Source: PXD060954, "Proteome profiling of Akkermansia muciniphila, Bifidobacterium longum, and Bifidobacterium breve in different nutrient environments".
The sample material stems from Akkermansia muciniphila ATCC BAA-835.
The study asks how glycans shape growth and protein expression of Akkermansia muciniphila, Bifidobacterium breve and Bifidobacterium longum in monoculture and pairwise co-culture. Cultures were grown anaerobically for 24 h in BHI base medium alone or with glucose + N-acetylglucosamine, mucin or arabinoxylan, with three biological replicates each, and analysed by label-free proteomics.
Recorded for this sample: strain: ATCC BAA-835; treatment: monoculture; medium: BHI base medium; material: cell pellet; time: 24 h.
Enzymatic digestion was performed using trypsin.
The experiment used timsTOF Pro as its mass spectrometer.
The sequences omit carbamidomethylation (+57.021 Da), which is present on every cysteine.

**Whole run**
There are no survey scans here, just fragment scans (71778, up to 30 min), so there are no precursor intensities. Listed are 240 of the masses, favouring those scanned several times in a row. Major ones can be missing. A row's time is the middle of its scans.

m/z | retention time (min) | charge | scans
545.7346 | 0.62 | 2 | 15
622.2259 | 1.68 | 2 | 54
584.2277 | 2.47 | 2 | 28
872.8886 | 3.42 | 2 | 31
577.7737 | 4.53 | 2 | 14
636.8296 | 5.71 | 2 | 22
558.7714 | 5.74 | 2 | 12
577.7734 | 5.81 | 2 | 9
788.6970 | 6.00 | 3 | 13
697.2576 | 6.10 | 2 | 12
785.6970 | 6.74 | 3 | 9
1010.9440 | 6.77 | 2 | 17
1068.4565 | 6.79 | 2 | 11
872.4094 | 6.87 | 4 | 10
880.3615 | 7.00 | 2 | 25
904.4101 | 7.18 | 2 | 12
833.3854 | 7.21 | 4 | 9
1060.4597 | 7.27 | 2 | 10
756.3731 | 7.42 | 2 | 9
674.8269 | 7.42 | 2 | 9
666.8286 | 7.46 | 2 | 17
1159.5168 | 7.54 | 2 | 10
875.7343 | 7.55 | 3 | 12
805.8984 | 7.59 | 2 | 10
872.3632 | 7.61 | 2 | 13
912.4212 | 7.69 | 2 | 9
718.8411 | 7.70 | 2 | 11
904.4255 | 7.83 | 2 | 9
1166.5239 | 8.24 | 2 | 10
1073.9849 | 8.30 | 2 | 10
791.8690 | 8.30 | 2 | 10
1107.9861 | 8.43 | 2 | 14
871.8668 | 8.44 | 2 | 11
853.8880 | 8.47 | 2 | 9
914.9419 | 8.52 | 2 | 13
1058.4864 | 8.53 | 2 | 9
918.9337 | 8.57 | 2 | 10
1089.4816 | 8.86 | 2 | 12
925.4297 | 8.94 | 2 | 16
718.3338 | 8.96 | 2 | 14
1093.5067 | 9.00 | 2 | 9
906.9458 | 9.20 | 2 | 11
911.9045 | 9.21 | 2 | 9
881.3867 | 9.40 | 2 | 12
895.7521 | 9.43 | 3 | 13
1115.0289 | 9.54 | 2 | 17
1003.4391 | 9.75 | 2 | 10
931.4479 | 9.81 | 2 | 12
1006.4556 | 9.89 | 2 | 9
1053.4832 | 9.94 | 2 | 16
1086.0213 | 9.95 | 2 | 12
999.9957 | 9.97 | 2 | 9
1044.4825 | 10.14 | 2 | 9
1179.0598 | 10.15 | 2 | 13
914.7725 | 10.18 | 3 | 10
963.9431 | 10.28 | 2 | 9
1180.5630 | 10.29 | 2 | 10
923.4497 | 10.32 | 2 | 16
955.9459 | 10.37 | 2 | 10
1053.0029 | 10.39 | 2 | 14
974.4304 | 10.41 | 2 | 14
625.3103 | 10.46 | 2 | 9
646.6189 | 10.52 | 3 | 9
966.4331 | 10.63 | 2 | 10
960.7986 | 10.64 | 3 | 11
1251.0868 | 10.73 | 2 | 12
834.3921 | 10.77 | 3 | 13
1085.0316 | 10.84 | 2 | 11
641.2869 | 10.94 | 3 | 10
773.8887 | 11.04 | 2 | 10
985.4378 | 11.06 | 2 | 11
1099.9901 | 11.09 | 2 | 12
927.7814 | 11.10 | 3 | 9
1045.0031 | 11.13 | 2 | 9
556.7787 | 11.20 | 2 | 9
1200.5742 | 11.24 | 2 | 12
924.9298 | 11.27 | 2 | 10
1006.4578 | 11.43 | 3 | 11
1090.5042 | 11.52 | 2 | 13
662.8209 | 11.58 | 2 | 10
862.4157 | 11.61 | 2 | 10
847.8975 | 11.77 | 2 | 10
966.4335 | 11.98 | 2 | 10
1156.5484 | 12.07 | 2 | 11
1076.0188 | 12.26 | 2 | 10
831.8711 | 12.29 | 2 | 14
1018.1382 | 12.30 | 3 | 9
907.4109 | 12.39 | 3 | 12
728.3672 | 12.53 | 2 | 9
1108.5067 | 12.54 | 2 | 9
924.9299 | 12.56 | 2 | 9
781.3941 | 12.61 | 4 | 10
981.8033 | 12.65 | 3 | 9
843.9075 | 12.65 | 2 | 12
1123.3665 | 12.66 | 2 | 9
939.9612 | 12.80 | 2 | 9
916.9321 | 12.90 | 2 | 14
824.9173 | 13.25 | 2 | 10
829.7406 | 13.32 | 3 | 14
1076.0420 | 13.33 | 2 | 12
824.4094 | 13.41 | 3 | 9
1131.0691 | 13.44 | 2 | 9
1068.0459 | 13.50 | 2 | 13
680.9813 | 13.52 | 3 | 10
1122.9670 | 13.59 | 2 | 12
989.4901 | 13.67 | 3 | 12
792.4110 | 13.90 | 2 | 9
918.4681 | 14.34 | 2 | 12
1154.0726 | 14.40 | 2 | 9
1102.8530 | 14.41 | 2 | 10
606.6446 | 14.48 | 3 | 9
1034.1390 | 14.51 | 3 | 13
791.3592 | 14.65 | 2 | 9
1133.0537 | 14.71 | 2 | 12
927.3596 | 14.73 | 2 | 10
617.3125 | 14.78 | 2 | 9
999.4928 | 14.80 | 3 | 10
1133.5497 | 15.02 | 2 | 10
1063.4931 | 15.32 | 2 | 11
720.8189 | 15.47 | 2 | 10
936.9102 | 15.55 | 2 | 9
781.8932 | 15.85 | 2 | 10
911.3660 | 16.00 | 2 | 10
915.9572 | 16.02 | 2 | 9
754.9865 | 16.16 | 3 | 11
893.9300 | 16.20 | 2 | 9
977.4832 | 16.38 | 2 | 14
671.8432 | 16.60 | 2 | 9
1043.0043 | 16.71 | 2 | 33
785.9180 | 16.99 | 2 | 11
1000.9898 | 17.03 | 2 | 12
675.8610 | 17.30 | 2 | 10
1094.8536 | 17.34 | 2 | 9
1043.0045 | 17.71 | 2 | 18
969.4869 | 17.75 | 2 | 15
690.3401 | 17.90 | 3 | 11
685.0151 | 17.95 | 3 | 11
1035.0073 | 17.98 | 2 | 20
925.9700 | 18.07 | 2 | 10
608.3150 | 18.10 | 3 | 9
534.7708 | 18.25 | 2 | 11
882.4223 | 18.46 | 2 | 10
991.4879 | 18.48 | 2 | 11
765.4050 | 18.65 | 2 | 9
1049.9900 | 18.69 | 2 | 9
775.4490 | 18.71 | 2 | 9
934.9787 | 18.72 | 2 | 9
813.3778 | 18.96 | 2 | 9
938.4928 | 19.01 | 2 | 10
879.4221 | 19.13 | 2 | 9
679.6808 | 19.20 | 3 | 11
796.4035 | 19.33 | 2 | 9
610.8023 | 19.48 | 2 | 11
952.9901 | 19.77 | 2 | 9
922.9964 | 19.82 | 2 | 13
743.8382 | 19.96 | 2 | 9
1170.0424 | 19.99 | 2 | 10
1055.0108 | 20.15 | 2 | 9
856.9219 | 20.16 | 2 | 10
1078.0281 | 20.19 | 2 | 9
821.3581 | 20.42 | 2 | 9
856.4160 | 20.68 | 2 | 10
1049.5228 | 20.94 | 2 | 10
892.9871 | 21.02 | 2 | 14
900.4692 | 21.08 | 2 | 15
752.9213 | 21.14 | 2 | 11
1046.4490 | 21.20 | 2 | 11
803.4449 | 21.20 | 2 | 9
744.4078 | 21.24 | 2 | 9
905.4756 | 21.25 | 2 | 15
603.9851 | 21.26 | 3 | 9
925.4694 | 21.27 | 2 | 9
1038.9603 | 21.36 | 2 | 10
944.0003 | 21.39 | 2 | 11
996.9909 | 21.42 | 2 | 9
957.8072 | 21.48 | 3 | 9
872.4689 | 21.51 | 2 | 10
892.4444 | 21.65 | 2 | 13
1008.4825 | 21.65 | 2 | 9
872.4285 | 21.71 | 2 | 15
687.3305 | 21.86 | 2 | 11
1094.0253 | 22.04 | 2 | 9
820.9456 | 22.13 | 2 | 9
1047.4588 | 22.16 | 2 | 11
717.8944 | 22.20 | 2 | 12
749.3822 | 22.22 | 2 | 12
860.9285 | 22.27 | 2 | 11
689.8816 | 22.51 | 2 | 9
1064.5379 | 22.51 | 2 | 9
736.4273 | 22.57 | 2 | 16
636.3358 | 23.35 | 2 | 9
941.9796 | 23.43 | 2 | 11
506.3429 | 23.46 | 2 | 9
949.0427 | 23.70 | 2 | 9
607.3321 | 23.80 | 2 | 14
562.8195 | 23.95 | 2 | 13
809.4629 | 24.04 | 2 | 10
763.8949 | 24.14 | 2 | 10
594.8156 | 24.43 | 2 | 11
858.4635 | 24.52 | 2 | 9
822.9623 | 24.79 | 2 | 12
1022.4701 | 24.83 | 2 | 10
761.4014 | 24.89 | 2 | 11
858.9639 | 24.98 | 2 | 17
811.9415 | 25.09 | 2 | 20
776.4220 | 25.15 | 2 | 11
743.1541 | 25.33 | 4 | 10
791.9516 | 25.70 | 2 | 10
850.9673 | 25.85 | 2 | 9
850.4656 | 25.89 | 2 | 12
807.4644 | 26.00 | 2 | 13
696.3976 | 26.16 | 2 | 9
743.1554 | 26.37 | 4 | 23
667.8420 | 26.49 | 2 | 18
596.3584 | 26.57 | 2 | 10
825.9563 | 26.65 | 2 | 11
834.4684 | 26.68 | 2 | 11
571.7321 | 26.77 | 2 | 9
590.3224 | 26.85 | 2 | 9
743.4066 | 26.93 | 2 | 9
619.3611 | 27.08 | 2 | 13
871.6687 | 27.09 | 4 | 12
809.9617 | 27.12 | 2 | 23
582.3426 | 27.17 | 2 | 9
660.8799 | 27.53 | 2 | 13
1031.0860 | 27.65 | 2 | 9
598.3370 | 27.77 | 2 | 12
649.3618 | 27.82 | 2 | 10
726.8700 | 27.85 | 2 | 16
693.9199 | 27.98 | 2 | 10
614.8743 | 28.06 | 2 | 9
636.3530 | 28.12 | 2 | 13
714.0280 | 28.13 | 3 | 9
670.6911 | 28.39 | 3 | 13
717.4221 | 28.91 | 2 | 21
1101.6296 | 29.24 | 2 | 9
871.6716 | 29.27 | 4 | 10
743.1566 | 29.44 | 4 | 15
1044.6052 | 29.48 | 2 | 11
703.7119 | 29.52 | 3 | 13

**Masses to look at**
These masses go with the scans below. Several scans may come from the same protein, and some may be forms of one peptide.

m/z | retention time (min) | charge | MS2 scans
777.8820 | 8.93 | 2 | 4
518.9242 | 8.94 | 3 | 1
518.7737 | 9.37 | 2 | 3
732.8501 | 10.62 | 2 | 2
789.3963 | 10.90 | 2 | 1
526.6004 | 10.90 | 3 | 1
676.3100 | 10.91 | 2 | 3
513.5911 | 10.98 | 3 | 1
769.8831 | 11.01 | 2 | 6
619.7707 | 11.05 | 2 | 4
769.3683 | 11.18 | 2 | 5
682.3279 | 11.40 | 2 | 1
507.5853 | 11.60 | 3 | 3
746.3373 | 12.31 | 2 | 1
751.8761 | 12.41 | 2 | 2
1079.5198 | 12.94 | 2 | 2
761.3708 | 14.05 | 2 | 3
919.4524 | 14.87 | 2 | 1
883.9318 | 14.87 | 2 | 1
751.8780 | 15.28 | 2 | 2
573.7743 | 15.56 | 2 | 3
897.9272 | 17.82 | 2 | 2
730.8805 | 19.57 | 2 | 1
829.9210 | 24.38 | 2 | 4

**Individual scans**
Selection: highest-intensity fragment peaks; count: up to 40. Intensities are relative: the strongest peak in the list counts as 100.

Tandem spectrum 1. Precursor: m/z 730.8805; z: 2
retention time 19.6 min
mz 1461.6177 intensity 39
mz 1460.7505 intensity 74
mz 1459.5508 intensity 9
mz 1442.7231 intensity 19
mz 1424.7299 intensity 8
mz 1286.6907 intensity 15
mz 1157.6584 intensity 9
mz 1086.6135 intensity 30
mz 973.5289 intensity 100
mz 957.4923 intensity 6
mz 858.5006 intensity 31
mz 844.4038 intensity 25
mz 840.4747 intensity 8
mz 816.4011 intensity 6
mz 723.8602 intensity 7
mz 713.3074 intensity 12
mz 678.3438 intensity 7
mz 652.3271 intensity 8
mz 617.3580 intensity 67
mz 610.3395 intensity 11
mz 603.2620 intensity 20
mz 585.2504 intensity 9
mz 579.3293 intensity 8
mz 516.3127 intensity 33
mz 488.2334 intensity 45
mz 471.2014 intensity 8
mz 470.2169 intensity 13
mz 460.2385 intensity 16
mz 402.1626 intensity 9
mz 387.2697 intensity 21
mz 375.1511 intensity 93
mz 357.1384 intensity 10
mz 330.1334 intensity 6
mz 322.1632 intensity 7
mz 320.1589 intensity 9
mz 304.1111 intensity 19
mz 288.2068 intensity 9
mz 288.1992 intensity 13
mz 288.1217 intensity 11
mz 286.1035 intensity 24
Peak assignments:
  288.2068 y2
  387.2697 y3
  516.3127 y4
  617.3580 y5
  858.5006 y7
  973.5289 y8
  1086.6135 y9
  1157.6584 y10
  579.3293 y10++
  1286.6907 y11
  304.1111 b3
  375.1511 b4
  488.2334 b5
  603.2620 b6
  844.4038 b8
  286.1035 b3-H2O
  357.1384 b4-H2O
  470.2169 b5-H2O
  585.2504 b6-H2O
  713.3074 b7-H2O
  460.2385 a5
  1460.7505 p
Candidates, best first: {"SSEAIDQITEVIR": "99%"}
Protein: FtsX-like permease family protein (Amuc_0104, B2ULQ5)

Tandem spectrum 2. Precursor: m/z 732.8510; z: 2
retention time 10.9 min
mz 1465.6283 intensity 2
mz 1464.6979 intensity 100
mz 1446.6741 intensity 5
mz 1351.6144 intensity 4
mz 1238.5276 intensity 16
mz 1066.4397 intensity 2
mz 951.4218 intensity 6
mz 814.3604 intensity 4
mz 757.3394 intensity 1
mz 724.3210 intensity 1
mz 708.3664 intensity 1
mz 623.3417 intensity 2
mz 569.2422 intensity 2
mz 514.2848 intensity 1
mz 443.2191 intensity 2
Peak assignments:
  443.2191 y3
  757.3394 y6
  814.3604 y7
  951.4218 y8
  1066.4397 y9
  569.2422 y10++
  1238.5276 y11
  1351.6144 y12
  514.2848 b5
  708.3664 b7
  1464.6979 p
Candidates, best first: {"LITADHGNAEHMR": "99%"}
Protein: 2,3-bisphosphoglycerate-independent phosphoglycerate mutase (gpmI, B2UMU5)

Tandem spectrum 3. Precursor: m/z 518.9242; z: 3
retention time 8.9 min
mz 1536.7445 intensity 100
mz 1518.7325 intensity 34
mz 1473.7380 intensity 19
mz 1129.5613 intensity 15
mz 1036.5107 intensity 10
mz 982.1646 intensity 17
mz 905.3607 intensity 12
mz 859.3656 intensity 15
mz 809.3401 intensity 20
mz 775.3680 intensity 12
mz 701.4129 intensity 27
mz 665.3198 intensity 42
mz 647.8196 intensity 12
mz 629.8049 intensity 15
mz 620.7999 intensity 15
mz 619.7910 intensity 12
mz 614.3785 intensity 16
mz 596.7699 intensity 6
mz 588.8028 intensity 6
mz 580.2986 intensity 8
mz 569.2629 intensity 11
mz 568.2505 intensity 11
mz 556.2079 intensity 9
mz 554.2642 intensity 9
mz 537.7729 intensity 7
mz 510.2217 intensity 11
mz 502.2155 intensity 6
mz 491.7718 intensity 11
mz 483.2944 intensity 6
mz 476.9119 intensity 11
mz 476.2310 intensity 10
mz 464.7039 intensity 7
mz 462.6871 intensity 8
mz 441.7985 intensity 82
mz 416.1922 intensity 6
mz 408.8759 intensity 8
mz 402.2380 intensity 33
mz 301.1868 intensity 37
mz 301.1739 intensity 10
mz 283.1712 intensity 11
Peak assignments:
  301.1868 y3
  402.2380 y4
  614.3785 y6
  701.4129 y7
  491.7718 y10++
  1129.5613 y11
  629.8049 y12++
  665.3198 y13++
  483.2944 y5-H2O
  620.7999 y12-H2O++
  556.2079 b5-NH3
  462.6871 b9-NH3++
  568.2505 b11-H2O++
Candidates, best first: {"QPAEM[+15.9949]SGHSLVTPGK": "99%"}
Protein: 2,3-bisphosphoglycerate-independent phosphoglycerate mutase (gpmI, B2UMU5)

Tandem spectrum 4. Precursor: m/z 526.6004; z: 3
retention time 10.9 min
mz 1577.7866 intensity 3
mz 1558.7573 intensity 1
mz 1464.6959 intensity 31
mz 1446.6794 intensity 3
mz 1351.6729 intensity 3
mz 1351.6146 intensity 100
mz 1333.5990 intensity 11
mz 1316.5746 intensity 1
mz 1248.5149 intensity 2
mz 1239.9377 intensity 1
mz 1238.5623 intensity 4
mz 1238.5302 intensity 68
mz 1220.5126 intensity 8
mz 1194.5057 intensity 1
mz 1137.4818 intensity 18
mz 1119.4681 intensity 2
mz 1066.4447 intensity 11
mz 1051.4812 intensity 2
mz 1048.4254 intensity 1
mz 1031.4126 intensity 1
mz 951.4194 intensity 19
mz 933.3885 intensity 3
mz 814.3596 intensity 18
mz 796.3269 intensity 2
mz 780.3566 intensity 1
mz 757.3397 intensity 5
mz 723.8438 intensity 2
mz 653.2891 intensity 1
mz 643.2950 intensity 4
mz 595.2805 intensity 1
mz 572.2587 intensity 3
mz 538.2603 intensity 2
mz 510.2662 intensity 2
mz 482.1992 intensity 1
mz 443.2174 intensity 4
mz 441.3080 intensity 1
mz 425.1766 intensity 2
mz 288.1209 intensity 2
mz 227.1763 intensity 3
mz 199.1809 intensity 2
Against scan 2, this peptide measures about 113.09 Da heavier. Shared peaks include that scan's y3, y6, y7, y8, y9, y11 and y12.
Peak assignments:
  443.2174 y3
  572.2587 y4
  643.2950 y5
  757.3397 y6
  814.3596 y7
  951.4194 y8
  1066.4447 y9
  1137.4818 y10
  1238.5302 y11
  1351.6146 y12
  1464.6959 y13
  227.1763 b2
  441.3080 b4
  1048.4254 y9-H2O
  1119.4681 y10-H2O
  1220.5126 y11-H2O
  1333.5990 y12-H2O
  1446.6794 y13-H2O
  723.8438 y13-H2O++
  199.1809 a2
  1577.7866 p
  288.1209 int TAD
  425.1766 int TADH
Candidates, best first: {"LLITADHGNAEHMR": "99%"}
Protein: 2,3-bisphosphoglycerate-independent phosphoglycerate mutase (gpmI, B2UMU5)

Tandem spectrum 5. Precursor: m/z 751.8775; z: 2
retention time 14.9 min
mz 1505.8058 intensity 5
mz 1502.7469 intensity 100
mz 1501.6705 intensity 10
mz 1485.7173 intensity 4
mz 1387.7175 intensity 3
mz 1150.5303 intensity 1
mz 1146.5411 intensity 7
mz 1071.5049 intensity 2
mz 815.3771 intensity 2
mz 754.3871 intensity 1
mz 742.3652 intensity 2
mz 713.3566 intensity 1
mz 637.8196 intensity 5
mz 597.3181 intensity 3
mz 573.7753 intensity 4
Peak assignments:
  1146.5411 y11
  573.7753 y11++
  637.8196 y12++
  1387.7175 y13
  713.3566 b6
  1071.5049 b10
  1502.7469 p
Candidates, best first: {"DLKPQMSAAEVADK": "90%"}
Protein: 2,3-bisphosphoglycerate-independent phosphoglycerate mutase (gpmI, B2UMU5)

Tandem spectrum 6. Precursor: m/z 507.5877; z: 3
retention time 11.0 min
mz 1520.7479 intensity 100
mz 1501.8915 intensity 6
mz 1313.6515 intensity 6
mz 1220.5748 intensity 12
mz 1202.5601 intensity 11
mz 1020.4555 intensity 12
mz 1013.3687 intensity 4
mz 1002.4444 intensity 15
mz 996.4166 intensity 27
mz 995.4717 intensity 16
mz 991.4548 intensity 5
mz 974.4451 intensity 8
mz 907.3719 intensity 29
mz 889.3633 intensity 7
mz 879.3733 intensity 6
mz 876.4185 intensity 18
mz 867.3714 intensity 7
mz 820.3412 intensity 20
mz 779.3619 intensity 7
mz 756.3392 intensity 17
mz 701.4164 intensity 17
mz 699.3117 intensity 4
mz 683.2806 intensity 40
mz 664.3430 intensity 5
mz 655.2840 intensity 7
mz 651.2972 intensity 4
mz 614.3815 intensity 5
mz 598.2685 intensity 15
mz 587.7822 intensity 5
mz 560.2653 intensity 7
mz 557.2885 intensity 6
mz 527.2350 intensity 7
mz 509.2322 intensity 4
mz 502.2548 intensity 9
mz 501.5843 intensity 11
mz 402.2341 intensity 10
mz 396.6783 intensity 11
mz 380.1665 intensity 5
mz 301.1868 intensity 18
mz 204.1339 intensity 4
Relative to scan 3, the neutral mass is about 34.01 Da lighter. Recurring here: that scan's y3, y4, y6 and y7.
Peak assignments:
  204.1339 y2
  301.1868 y3
  402.2341 y4
  614.3815 y6
  701.4164 y7
  557.2885 y11++
  683.2806 b7
  820.3412 b8
  907.3719 b9
  1020.4555 b10
  560.2653 b11++
  1220.5748 b12
  889.3633 b9-H2O
  1002.4444 b10-H2O
  1202.5601 b12-H2O
  655.2840 a7
  879.3733 a9
  501.5843 p-H2O+++
  1520.7479 p
Candidates, best first: {"QPAE[-18.0106]MSGHSLVTPGK": "70%", "QPAEMS[-18.0106]GHSLVTPGK": "5%"}
The doubt is over which residue is modified.
Protein: 2,3-bisphosphoglycerate-independent phosphoglycerate mutase (gpmI, B2UMU5), if the peptide is right

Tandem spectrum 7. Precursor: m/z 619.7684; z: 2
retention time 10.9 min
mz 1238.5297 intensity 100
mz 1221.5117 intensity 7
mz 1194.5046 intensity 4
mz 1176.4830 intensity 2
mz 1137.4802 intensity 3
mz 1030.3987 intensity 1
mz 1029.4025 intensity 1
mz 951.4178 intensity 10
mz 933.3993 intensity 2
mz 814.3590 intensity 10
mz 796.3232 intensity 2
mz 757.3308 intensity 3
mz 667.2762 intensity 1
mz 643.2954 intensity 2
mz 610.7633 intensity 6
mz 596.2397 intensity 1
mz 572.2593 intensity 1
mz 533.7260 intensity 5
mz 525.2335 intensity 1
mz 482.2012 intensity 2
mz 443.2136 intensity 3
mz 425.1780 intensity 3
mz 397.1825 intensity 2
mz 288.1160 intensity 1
Relative to scan 2, this peptide measures about 226.17 Da lighter. Recurring here: scan 2's y3, y6, y7 and y8. Shifted by that mass: that scan's b5 to 288.1160 (b3 here), b7 to 482.2012 (b5 here).
Peak assignments:
  443.2136 y3
  572.2593 y4
  643.2954 y5
  757.3308 y6
  814.3590 y7
  951.4178 y8
  533.7260 y9++
  1137.4802 y10
  288.1160 b3
  425.1780 b4
  482.2012 b5
  596.2397 b6
  667.2762 b7
  796.3232 b8
  397.1825 a4
  610.7633 p-H2O++
  1238.5297 p
Candidates, best first: {"TADHGNAEHMR": "99%"}
Protein: 2,3-bisphosphoglycerate-independent phosphoglycerate mutase (gpmI, B2UMU5)

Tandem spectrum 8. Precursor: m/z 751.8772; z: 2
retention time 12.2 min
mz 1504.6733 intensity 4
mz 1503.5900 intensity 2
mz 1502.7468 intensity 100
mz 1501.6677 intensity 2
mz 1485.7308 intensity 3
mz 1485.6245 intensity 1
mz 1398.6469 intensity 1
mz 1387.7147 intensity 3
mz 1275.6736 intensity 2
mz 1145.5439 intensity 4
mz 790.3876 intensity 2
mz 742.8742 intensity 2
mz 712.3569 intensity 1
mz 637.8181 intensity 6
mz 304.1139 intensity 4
Peak assignments:
  790.3876 y8
  637.8181 y12++
  1387.7147 y13
  742.8742 p-H2O++
  1502.7468 p
Candidates, best first: {"DLKPQMSAAEVADK": "60%"}
Protein: 2,3-bisphosphoglycerate-independent phosphoglycerate mutase (gpmI, B2UMU5), if the peptide is right

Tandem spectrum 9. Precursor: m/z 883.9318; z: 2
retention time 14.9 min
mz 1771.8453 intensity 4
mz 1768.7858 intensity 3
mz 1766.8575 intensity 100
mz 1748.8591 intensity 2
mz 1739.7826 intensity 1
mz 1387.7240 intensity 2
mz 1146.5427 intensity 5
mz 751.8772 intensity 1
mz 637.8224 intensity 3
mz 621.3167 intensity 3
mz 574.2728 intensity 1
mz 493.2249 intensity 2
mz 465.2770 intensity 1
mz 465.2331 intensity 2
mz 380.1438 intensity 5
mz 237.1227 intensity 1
Against scan 5, this peptide measures about 264.11 Da heavier. The peaks in common include scan 5's y11, y12++ and y13.
Peak assignments:
  1146.5427 y11
  637.8224 y12++
  1387.7240 y13
  751.8772 y14++
  380.1438 b3
  493.2249 b4
  621.3167 b5
  237.1227 a2
  465.2331 a4
  1766.8575 p
Candidates, best first: {"TYDLKPQMSAAEVADK": "90%"}
Protein: 2,3-bisphosphoglycerate-independent phosphoglycerate mutase (gpmI, B2UMU5)

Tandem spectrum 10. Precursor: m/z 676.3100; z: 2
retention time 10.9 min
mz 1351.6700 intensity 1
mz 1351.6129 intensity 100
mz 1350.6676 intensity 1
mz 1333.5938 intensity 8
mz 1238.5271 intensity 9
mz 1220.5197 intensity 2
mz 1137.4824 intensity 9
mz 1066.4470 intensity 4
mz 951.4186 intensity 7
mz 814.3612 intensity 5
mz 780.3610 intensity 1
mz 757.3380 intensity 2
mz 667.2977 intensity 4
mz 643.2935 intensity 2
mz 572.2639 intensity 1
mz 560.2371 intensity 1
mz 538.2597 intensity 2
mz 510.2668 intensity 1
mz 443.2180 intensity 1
Against scan 2, this peptide measures about 113.08 Da lighter. The peaks in common include that scan's y3, y6, y7, y8, y9 and y11.
Peak assignments:
  443.2180 y3
  572.2639 y4
  643.2935 y5
  757.3380 y6
  814.3612 y7
  951.4186 y8
  1066.4470 y9
  1137.4824 y10
  1238.5271 y11
  538.2597 b5
  780.3610 b8
  560.2371 y10-H2O++
  1220.5197 y11-H2O
  510.2668 a5
  1351.6129 p
Candidates, best first: {"ITADHGNAEHMR": "99%"}
Protein: 2,3-bisphosphoglycerate-independent phosphoglycerate mutase (gpmI, B2UMU5)

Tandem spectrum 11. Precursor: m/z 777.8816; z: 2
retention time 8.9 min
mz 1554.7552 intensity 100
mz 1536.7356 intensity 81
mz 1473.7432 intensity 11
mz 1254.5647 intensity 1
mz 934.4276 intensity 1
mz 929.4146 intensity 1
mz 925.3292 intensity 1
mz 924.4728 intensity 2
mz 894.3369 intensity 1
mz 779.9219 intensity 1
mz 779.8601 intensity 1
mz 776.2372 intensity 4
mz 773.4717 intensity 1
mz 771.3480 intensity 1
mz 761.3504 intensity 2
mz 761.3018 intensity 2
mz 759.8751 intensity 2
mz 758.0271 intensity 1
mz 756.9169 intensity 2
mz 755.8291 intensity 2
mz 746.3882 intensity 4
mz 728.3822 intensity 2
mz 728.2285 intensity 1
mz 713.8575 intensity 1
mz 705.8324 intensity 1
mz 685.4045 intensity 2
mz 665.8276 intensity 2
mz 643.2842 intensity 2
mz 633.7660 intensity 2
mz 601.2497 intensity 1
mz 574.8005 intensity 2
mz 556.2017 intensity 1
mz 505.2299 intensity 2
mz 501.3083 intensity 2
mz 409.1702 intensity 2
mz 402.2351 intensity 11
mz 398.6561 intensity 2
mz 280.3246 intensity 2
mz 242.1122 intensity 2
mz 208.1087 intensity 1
Peak assignments:
  402.2351 y4
  501.3083 y5
  713.8575 y14++
  1254.5647 b12
  208.1087 b2-H2O
  409.1702 b4-NH3
  556.2017 b5-NH3
  1554.7552 p
Candidates, best first: {"QPAEM[+15.9949]SGHSLVTPGK": "90%"}
Protein: 2,3-bisphosphoglycerate-independent phosphoglycerate mutase (gpmI, B2UMU5)

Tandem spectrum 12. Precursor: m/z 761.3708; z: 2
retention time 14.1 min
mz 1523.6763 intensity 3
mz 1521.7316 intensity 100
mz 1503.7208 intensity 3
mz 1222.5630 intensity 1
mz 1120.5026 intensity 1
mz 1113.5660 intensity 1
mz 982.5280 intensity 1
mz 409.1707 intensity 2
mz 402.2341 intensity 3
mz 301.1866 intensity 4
Peak assignments:
  301.1866 y3
  402.2341 y4
  982.5280 y10
  1113.5660 y11
  409.1707 b4
  1120.5026 b11
  1521.7316 p
Candidates, best first: {"[-17.0265]-QPAEMSGHSLVTPGK": "90%"}
Protein: 2,3-bisphosphoglycerate-independent phosphoglycerate mutase (gpmI, B2UMU5)

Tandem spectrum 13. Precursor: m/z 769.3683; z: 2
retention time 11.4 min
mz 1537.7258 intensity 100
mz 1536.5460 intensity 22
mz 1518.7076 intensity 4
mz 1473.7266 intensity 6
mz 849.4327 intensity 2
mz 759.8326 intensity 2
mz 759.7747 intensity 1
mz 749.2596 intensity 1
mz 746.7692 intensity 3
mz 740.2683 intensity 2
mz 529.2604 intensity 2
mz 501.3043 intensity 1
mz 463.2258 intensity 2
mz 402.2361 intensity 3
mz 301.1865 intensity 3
Peak assignments:
  301.1865 y3
  402.2361 y4
  501.3043 y5
  1537.7258 p
Candidates, best first: {"[-17.0265]-QPAEM[+15.9949]SGHSLVTPGK": "60%"}
Protein: 2,3-bisphosphoglycerate-independent phosphoglycerate mutase (gpmI, B2UMU5), if the peptide is right

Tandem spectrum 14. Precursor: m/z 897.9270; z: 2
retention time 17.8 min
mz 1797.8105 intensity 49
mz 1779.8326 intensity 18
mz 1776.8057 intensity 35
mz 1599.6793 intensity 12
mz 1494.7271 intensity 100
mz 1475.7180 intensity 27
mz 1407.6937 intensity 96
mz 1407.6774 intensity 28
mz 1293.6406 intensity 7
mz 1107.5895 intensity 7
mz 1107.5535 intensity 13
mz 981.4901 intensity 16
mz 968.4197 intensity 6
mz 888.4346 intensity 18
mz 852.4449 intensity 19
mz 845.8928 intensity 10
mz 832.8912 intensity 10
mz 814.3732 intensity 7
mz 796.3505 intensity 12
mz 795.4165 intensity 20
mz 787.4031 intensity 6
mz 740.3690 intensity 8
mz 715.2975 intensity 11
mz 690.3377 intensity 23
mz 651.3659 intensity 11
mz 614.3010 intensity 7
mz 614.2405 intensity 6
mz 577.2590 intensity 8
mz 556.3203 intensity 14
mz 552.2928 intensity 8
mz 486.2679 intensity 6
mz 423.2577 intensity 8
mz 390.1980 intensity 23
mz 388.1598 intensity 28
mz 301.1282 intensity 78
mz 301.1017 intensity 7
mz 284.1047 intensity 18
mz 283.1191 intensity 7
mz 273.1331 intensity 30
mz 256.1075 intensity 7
Peak assignments:
  423.2577 y3
  552.2928 y4
  651.3659 y5
  795.4165 y7
  852.4449 y8
  981.4901 y9
  1407.6937 y13
  1494.7271 y14
  301.1282 b2
  388.1598 b3
  715.2975 b6
  814.3732 b7
  1293.6406 y12-NH3
  283.1191 b2-H2O
  284.1047 b2-NH3
  796.3505 b7-H2O
  273.1331 a2
Candidates, best first: {"NWSPETVEGGSVEYLK": "99%"}
Protein: FtsX-like permease family protein (Amuc_0104, B2ULQ5)

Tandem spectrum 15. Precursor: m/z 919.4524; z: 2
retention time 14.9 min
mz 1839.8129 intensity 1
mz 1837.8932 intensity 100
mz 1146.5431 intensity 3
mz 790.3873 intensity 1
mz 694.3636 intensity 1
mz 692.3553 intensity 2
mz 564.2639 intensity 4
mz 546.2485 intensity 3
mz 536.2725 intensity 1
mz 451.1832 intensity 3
Relative to scan 9, this peptide measures about 71.04 Da heavier. Shared peaks include scan 9's y11. Shifted by that mass: that scan's b3 to 451.1832 (b4 here), b4 to 564.2639 (b5 here), b5 to 692.3553 (b6 here).
Peak assignments:
  790.3873 y8
  1146.5431 y11
  694.3636 y13++
  451.1832 b4
  564.2639 b5
  692.3553 b6
  546.2485 b5-H2O
  536.2725 a5
  1837.8932 p
Candidates, best first: {"ATYDLKPQMSAAEVADK": "90%"}
Protein: 2,3-bisphosphoglycerate-independent phosphoglycerate mutase (gpmI, B2UMU5)

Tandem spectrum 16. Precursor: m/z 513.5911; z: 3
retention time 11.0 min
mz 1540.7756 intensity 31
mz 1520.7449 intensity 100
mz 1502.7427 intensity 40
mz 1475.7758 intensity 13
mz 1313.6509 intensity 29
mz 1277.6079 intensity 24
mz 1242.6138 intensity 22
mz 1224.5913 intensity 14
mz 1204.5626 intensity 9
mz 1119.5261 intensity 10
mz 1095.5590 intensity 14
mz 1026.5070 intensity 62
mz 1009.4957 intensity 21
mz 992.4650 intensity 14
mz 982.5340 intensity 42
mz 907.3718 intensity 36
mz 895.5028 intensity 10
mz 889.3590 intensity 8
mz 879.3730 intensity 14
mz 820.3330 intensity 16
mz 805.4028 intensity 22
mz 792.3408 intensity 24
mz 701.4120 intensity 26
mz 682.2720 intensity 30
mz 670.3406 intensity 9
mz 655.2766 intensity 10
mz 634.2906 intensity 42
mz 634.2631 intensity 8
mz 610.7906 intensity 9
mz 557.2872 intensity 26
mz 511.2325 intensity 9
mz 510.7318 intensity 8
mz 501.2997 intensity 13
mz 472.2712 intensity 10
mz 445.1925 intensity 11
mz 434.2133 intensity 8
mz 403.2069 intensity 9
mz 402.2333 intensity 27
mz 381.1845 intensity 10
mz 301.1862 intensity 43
Against scan 3, this peptide measures about 16.00 Da lighter. Shared peaks include scan 3's y3, y4 and y7.
Peak assignments:
  301.1862 y3
  402.2333 y4
  501.2997 y5
  701.4120 y7
  895.5028 y9
  982.5340 y10
  557.2872 y11++
  1242.6138 y12
  1313.6509 y13
  1095.5590 y11-H2O
  1224.5913 y12-H2O
  820.3330 b8-H2O
  907.3718 b9-H2O
  510.7318 b10-H2O++
  1119.5261 b11-H2O
  610.7906 b12-H2O++
  511.2325 b10-H2O++ iso1
Candidates, best first: {"QPAEMSGHSLVTPGK": "99%"}
Protein: 2,3-bisphosphoglycerate-independent phosphoglycerate mutase (gpmI, B2UMU5)

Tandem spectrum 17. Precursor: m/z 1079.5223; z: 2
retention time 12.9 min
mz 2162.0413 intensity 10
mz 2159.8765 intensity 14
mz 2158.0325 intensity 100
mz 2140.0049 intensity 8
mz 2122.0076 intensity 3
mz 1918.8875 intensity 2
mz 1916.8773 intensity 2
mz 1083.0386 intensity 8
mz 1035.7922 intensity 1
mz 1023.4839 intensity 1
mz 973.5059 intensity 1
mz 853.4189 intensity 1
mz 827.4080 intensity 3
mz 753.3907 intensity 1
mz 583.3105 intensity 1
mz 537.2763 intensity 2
Peak assignments:
  537.2763 y4
  1916.8773 y20
  583.3105 b7
  973.5059 b11
  753.3907 b9-H2O
  2158.0325 p
Candidates, best first: {"LQGLGGGSTTTSTGNSTTTFNR": "60%"}
Protein: FtsX-like permease family protein (Amuc_0104, B2ULQ5), if the peptide is right

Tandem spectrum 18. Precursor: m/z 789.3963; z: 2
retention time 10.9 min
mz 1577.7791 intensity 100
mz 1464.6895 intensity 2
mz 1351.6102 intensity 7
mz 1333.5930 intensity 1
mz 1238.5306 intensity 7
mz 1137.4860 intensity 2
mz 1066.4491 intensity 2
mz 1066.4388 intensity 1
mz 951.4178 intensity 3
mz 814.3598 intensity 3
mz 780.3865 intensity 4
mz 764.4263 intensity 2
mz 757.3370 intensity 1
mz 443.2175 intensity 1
The same neutral mass as scan 4, at another charge and at about the same time. The peaks in common include scan 4's y6, y7, y8, y9, y10, y11, y12 and y13.
Peak assignments:
  443.2175 y3
  757.3370 y6
  814.3598 y7
  951.4178 y8
  1066.4491 y9
  1137.4860 y10
  1238.5306 y11
  1351.6102 y12
  1464.6895 y13
  764.4263 b7
  1333.5930 y12-H2O
  780.3865 p-H2O++
  1577.7791 p
Candidates, best first: {"LLITADHGNAEHMR": "99%"}
Protein: 2,3-bisphosphoglycerate-independent phosphoglycerate mutase (gpmI, B2UMU5)

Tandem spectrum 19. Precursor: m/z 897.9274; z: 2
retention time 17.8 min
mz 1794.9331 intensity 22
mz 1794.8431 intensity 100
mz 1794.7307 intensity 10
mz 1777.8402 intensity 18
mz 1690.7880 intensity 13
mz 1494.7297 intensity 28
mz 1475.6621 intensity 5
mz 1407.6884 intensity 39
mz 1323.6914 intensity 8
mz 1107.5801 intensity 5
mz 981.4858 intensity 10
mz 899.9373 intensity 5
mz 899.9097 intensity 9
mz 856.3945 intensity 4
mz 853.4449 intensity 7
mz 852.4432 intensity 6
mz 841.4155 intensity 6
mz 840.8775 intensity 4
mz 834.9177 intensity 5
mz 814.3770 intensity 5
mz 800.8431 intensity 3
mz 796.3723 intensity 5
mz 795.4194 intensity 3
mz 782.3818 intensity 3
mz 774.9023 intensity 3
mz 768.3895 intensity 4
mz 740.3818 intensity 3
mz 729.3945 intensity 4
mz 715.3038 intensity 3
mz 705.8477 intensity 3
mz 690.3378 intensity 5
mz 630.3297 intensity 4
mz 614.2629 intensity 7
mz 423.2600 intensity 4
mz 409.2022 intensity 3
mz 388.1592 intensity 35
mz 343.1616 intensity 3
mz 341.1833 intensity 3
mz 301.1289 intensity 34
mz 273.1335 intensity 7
Same precursor as scan 14 and at about the same time. Recurring here: scan 14's b6, b7, y3, y7, y8, y9, y13 and y14.
Peak assignments:
  423.2600 y3
  795.4194 y7
  852.4432 y8
  981.4858 y9
  1407.6884 y13
  1494.7297 y14
  301.1289 b2
  388.1592 b3
  614.2629 b5
  715.3038 b6
  814.3770 b7
  273.1335 a2
  1794.8431 p
  343.1616 int VEGG
  853.4449 y8 iso1
Candidates, best first: {"NWSPETVEGGSVEYLK": "99%"}
Protein: FtsX-like permease family protein (Amuc_0104, B2ULQ5)

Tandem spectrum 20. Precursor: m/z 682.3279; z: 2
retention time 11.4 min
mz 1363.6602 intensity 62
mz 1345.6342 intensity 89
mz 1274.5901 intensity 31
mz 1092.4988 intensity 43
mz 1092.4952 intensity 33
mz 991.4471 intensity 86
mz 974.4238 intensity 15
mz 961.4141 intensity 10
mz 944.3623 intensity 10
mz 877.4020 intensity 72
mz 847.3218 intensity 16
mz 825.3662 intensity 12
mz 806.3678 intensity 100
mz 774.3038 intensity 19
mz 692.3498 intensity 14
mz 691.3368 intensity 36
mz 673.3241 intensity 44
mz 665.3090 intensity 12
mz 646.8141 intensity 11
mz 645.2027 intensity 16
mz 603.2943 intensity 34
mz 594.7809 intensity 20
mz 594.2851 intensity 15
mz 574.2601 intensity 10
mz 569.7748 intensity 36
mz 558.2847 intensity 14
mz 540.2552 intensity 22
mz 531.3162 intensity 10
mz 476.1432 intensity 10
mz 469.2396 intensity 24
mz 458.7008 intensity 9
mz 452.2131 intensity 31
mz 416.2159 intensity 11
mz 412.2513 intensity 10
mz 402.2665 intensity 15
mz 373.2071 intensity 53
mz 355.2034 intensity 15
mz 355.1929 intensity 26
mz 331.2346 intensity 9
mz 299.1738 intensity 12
Peak assignments:
  331.2346 y3
  402.2665 y4
  531.3162 y5
  691.3368 y6
  806.3678 y7
  877.4020 y8
  991.4471 y9
  1092.4988 y10
  603.2943 y11++
  646.8141 y12++
  373.2071 b4
  558.2847 b6
  673.3241 b7
  974.4238 y9-NH3
  594.2851 y11-H2O++
  594.7809 y11-NH3++
  1274.5901 y12-H2O
  355.1929 b4-H2O
  469.2396 b5-H2O
  944.3623 b9-H2O
  416.2159 int SLTN
  476.1432 int ADCE
Candidates, best first: {"ASLTNADCEAIAK": "99%"}
Protein: FtsX-like permease family protein (Amuc_0104, B2ULQ5)

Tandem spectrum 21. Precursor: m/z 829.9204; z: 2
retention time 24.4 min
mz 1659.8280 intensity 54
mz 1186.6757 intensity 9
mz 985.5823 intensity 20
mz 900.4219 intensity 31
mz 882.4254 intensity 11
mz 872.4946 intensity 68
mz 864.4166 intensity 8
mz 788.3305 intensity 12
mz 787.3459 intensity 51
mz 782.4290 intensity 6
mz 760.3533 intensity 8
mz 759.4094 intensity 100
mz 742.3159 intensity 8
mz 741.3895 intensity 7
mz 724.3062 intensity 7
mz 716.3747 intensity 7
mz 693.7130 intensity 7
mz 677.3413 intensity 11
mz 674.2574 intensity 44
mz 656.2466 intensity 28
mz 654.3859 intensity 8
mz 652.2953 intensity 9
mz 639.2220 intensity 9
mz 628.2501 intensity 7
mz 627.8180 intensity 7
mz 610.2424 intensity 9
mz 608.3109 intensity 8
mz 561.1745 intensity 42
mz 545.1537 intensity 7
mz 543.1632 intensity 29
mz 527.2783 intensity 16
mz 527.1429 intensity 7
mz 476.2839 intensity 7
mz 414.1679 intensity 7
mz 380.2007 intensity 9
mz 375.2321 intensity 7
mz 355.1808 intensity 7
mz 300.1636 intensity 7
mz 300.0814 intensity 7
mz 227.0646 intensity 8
Peak assignments:
  375.2321 y3
  476.2839 y4
  759.4094 y6
  872.4946 y7
  985.5823 y8
  561.1745 b5
  674.2574 b6
  787.3459 b7
  900.4219 b8
  741.3895 y6-H2O
  227.0646 b2-NH3
  543.1632 b5-H2O
  656.2466 b6-H2O
  882.4254 b8-H2O
Candidates, best first: {"DQDDSIILPWTSIR": "90%"}
Protein: FtsX-like permease family protein (Amuc_0104, B2ULQ5)

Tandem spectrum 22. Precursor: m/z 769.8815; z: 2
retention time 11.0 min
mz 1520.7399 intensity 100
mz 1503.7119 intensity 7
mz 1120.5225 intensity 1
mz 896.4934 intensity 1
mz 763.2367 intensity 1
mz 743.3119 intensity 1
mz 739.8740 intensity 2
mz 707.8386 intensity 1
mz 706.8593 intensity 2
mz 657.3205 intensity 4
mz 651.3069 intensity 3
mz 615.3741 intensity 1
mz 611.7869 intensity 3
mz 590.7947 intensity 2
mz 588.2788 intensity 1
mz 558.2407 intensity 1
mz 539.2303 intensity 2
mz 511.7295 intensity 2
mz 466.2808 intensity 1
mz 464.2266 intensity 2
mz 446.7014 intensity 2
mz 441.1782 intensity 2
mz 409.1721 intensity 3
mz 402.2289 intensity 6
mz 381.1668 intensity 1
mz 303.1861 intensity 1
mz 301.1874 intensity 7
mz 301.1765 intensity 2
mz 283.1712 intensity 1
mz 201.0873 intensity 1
Against scan 3, the neutral mass is about 16.00 Da lighter. The peaks in common include scan 3's y3 and y4. Shifted by that mass, divided by the ion's charge: that scan's y13++ to 657.3205.
Peak assignments:
  301.1874 y3
  402.2289 y4
  657.3205 y13++
  409.1721 b4-NH3
  539.2303 b5-H2O
  1120.5225 b11-NH3
Candidates, best first: {"QPAEMSGHSLVTPGK": "60%"}
Protein: 2,3-bisphosphoglycerate-independent phosphoglycerate mutase (gpmI, B2UMU5), if the peptide is right

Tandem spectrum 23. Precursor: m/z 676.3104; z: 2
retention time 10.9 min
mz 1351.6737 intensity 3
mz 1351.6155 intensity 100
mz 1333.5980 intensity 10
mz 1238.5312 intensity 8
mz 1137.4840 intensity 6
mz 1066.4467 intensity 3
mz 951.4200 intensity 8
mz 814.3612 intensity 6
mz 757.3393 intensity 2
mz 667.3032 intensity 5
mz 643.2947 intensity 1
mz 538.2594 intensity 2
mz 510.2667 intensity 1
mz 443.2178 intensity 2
Same precursor as scan 10 and at about the same time. Shared peaks include scan 10's y3, y5, y6, y7, y8, y9, y10 and y11.
Peak assignments:
  443.2178 y3
  643.2947 y5
  757.3393 y6
  814.3612 y7
  951.4200 y8
  1066.4467 y9
  1137.4840 y10
  1238.5312 y11
  538.2594 b5
  510.2667 a5
  667.3032 p-H2O++
  1351.6155 p
Candidates, best first: {"ITADHGNAEHMR": "99%"}
Protein: 2,3-bisphosphoglycerate-independent phosphoglycerate mutase (gpmI, B2UMU5)

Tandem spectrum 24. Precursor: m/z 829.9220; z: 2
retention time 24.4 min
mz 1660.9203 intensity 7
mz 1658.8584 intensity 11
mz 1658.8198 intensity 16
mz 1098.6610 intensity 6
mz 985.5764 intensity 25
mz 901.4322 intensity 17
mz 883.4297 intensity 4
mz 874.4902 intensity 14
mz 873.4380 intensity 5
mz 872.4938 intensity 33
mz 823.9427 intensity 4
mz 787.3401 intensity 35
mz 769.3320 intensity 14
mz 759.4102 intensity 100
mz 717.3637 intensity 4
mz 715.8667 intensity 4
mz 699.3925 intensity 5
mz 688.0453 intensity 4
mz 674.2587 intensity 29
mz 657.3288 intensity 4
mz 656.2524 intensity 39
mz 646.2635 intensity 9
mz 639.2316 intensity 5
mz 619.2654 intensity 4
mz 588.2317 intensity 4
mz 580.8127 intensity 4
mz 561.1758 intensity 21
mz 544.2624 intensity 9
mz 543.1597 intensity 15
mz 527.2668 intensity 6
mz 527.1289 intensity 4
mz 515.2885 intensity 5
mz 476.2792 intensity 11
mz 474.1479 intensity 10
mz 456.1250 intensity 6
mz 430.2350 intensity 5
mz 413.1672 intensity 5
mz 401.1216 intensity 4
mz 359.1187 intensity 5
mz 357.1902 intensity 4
Same precursor as scan 21 and at about the same time. Shared peaks include that scan's b5, b6, b7, y4, y6, y7 and y8.
Peak assignments:
  476.2792 y4
  759.4102 y6
  872.4938 y7
  985.5764 y8
  1098.6610 y9
  359.1187 b3
  474.1479 b4
  561.1758 b5
  674.2587 b6
  787.3401 b7
  543.1597 b5-H2O
  656.2524 b6-H2O
  769.3320 b7-H2O
  646.2635 a6
  1658.8198 p
Candidates, best first: {"DQDDSIILPWTSIR": "99%"}
Protein: FtsX-like permease family protein (Amuc_0104, B2ULQ5)

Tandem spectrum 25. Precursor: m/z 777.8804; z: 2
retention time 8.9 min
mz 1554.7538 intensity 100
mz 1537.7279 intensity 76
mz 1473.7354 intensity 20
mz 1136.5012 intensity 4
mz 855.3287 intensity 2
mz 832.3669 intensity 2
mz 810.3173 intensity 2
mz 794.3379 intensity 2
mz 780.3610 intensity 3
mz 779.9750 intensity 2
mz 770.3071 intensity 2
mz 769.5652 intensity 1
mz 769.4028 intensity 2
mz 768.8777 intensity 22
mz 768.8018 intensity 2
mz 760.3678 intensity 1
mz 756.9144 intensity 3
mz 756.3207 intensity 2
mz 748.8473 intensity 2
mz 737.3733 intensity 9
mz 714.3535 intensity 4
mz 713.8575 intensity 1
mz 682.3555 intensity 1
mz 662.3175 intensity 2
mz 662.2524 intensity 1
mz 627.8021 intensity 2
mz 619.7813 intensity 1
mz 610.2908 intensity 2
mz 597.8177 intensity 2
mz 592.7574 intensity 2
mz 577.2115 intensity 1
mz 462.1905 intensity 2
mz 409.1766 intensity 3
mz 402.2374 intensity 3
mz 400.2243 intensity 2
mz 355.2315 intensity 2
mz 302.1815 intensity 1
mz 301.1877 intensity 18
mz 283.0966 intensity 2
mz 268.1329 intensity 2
Peak assignments:
  301.1877 y3
  402.2374 y4
  713.8575 y14++
  627.8021 b12++
  409.1766 b4-NH3
  462.1905 b9-H2O++
  1136.5012 b11-NH3
  768.8777 p-H2O++
  1554.7538 p
Candidates, best first: {"QPAEM[+15.9949]SGHSLVTPGK": "60%"}
Protein: 2,3-bisphosphoglycerate-independent phosphoglycerate mutase (gpmI, B2UMU5), if the peptide is right

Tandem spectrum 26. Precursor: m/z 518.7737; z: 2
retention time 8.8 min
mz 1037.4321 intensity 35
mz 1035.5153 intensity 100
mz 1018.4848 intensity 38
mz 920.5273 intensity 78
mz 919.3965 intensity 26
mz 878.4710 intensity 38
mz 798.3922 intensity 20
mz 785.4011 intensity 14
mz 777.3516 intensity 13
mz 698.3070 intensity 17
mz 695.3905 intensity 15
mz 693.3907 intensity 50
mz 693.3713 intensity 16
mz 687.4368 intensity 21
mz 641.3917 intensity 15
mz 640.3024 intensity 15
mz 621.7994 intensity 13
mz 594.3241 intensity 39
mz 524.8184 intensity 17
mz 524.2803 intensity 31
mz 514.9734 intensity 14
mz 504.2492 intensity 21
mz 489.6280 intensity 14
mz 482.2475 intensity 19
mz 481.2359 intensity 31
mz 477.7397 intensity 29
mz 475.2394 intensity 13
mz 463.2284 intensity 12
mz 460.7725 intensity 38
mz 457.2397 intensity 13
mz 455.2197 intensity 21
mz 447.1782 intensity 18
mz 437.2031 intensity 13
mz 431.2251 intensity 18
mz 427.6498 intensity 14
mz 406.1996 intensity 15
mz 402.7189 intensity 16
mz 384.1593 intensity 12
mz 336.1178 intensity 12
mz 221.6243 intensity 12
Peak assignments:
  481.2359 y4
  594.3241 y5
  693.3907 y6
  878.4710 y8
  463.2284 y4-H2O
  402.7189 y7-NH3++
  431.2251 y8-NH3++
Candidates, best first: {"ASGQVIYGNK": "90%"}
Protein: FtsX-like permease family protein (Amuc_0104, B2ULQ5)

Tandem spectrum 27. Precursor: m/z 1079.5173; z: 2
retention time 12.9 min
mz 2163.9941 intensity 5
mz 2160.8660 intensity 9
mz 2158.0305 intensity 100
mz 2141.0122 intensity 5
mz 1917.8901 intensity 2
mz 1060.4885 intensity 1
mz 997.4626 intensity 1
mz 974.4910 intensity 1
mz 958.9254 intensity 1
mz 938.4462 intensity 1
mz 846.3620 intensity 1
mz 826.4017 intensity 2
Peak assignments:
  826.4017 y7
  997.4626 y9
  2158.0305 p
Candidates, best first: {"LQGLGGGSTTTSTGNSTTTFNR": "60%"}
Protein: FtsX-like permease family protein (Amuc_0104, B2ULQ5), if the peptide is right

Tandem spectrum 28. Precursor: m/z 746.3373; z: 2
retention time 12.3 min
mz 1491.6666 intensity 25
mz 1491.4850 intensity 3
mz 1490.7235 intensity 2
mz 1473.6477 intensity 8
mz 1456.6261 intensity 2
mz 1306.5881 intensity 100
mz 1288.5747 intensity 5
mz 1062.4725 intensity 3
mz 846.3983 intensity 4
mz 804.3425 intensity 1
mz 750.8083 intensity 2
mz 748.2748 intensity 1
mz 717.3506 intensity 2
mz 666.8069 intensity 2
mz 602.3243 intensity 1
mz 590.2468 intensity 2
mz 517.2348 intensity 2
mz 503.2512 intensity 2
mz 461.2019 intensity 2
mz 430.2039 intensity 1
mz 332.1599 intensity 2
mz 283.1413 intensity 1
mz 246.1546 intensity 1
Peak assignments:
  246.1546 y2
  503.2512 y4
  602.3243 y5
  717.3506 y6
  846.3983 y7
  1062.4725 y9
  1306.5881 y11
  283.1413 b3
  430.2039 b4
  517.2348 b5
  1288.5747 y11-H2O
  1491.6666 p
  332.1599 int PFS
  461.2019 int PFSE
  590.2468 int PFSEE
Candidates, best first: {"GQPFSEEDVEQAR": "99%"}
Protein: FtsX-like permease family protein (Amuc_0104, B2ULQ5)

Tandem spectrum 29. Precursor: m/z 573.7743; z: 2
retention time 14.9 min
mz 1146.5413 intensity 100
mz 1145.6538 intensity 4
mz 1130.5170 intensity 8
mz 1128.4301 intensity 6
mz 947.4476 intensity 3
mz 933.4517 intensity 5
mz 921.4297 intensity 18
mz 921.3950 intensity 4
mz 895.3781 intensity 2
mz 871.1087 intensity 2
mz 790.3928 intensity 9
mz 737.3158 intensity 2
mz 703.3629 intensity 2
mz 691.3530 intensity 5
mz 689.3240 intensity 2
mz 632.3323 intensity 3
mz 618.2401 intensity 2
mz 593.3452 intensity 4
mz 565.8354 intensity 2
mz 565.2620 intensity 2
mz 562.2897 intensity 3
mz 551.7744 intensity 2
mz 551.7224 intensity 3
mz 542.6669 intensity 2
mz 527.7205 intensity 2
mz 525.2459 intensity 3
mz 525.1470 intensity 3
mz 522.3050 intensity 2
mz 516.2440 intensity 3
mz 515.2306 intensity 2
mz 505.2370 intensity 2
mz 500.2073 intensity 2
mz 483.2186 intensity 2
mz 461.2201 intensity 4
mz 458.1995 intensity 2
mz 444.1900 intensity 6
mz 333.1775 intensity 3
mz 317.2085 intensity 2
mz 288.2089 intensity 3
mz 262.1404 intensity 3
Peak assignments:
  262.1404 y2
  333.1775 y3
  632.3323 y6
  703.3629 y7
  790.3928 y8
  921.4297 y9
  461.2201 y9++
  525.2459 y10++
  444.1900 b4
  515.2306 b5
  516.2440 y10-H2O++
  565.2620 p-NH3++
  1146.5413 p
Candidates, best first: {"PQMSAAEVADK": "99%"}
Protein: 2,3-bisphosphoglycerate-independent phosphoglycerate mutase (gpmI, B2UMU5)

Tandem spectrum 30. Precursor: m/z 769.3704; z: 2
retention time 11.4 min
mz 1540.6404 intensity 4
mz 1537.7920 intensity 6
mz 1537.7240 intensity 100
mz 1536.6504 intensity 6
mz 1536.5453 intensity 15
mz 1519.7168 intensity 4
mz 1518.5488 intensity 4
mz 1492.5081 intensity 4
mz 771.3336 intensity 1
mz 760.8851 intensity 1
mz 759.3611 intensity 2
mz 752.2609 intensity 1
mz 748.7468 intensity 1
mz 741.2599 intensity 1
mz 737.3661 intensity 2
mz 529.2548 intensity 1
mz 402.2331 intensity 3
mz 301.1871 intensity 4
Peak assignments:
  301.1871 y3
  402.2331 y4
  737.3661 p-CH4SO++
  1537.7240 p
Candidates, best first: {"[-17.0265]-QPAEM[+15.9949]SGHSLVTPGK": "60%"}
Protein: 2,3-bisphosphoglycerate-independent phosphoglycerate mutase (gpmI, B2UMU5), if the peptide is right

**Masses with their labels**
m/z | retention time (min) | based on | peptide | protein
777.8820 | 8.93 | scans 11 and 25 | QPAEM[+15.9949]SGHSLVTPGK | gpmI
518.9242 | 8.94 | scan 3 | QPAEM[+15.9949]SGHSLVTPGK | gpmI
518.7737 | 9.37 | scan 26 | ASGQVIYGNK | FtsX-like permease family protein (B2ULQ5)
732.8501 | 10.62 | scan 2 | LITADHGNAEHMR | gpmI
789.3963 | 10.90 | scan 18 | LLITADHGNAEHMR | gpmI
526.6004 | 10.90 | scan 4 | LLITADHGNAEHMR | gpmI
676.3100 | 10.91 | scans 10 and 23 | ITADHGNAEHMR | gpmI
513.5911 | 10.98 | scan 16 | QPAEMSGHSLVTPGK | gpmI
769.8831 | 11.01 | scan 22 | QPAEMSGHSLVTPGK (uncertain) | gpmI, if the peptide is right
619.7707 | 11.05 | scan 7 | TADHGNAEHMR | gpmI
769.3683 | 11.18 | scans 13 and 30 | [-17.0265]-QPAEM[+15.9949]SGHSLVTPGK (uncertain) | gpmI, if the peptide is right
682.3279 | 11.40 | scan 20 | ASLTNADCEAIAK | FtsX-like permease family protein (B2ULQ5)
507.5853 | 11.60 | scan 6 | QPAE[-18.0106]MSGHSLVTPGK (uncertain) | gpmI, if the peptide is right
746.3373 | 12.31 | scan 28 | GQPFSEEDVEQAR | FtsX-like permease family protein (B2ULQ5)
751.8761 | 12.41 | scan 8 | DLKPQMSAAEVADK (uncertain) | gpmI, if the peptide is right
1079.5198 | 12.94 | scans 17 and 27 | LQGLGGGSTTTSTGNSTTTFNR (uncertain) | FtsX-like permease family protein (B2ULQ5), if the peptide is right
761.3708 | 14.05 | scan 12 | [-17.0265]-QPAEMSGHSLVTPGK | gpmI
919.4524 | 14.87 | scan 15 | ATYDLKPQMSAAEVADK | gpmI
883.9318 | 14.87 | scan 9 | TYDLKPQMSAAEVADK | gpmI
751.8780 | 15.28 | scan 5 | DLKPQMSAAEVADK | gpmI
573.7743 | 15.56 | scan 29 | PQMSAAEVADK | gpmI
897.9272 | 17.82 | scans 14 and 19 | NWSPETVEGGSVEYLK | FtsX-like permease family protein (B2ULQ5)
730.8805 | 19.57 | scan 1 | SSEAIDQITEVIR | FtsX-like permease family protein (B2ULQ5)
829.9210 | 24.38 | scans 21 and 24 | DQDDSIILPWTSIR | FtsX-like permease family protein (B2ULQ5)

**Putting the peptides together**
- Scans 1, 14, 19, 20, 21, 24, 26 and 28: 6 peptides of FtsX-like permease family protein (Amuc_0104, B2ULQ5). These scans cover residues 81-93, 107-132, 142-154, 202-215 and 284-296 of its 454 residues. Scans 17 and 27 may belong here too.
- Scans 2, 3, 4, 5, 7, 9, 10, 11, 12, 15, 16, 18, 23 and 29: 9 peptides of 2,3-bisphosphoglycerate-independent phosphoglycerate mutase (gpmI, B2UMU5). These scans cover residues 367-383, 438-451 and 500-514 of its 514 residues. Scans 6, 8, 13, 22, 25 and 30 may belong here too.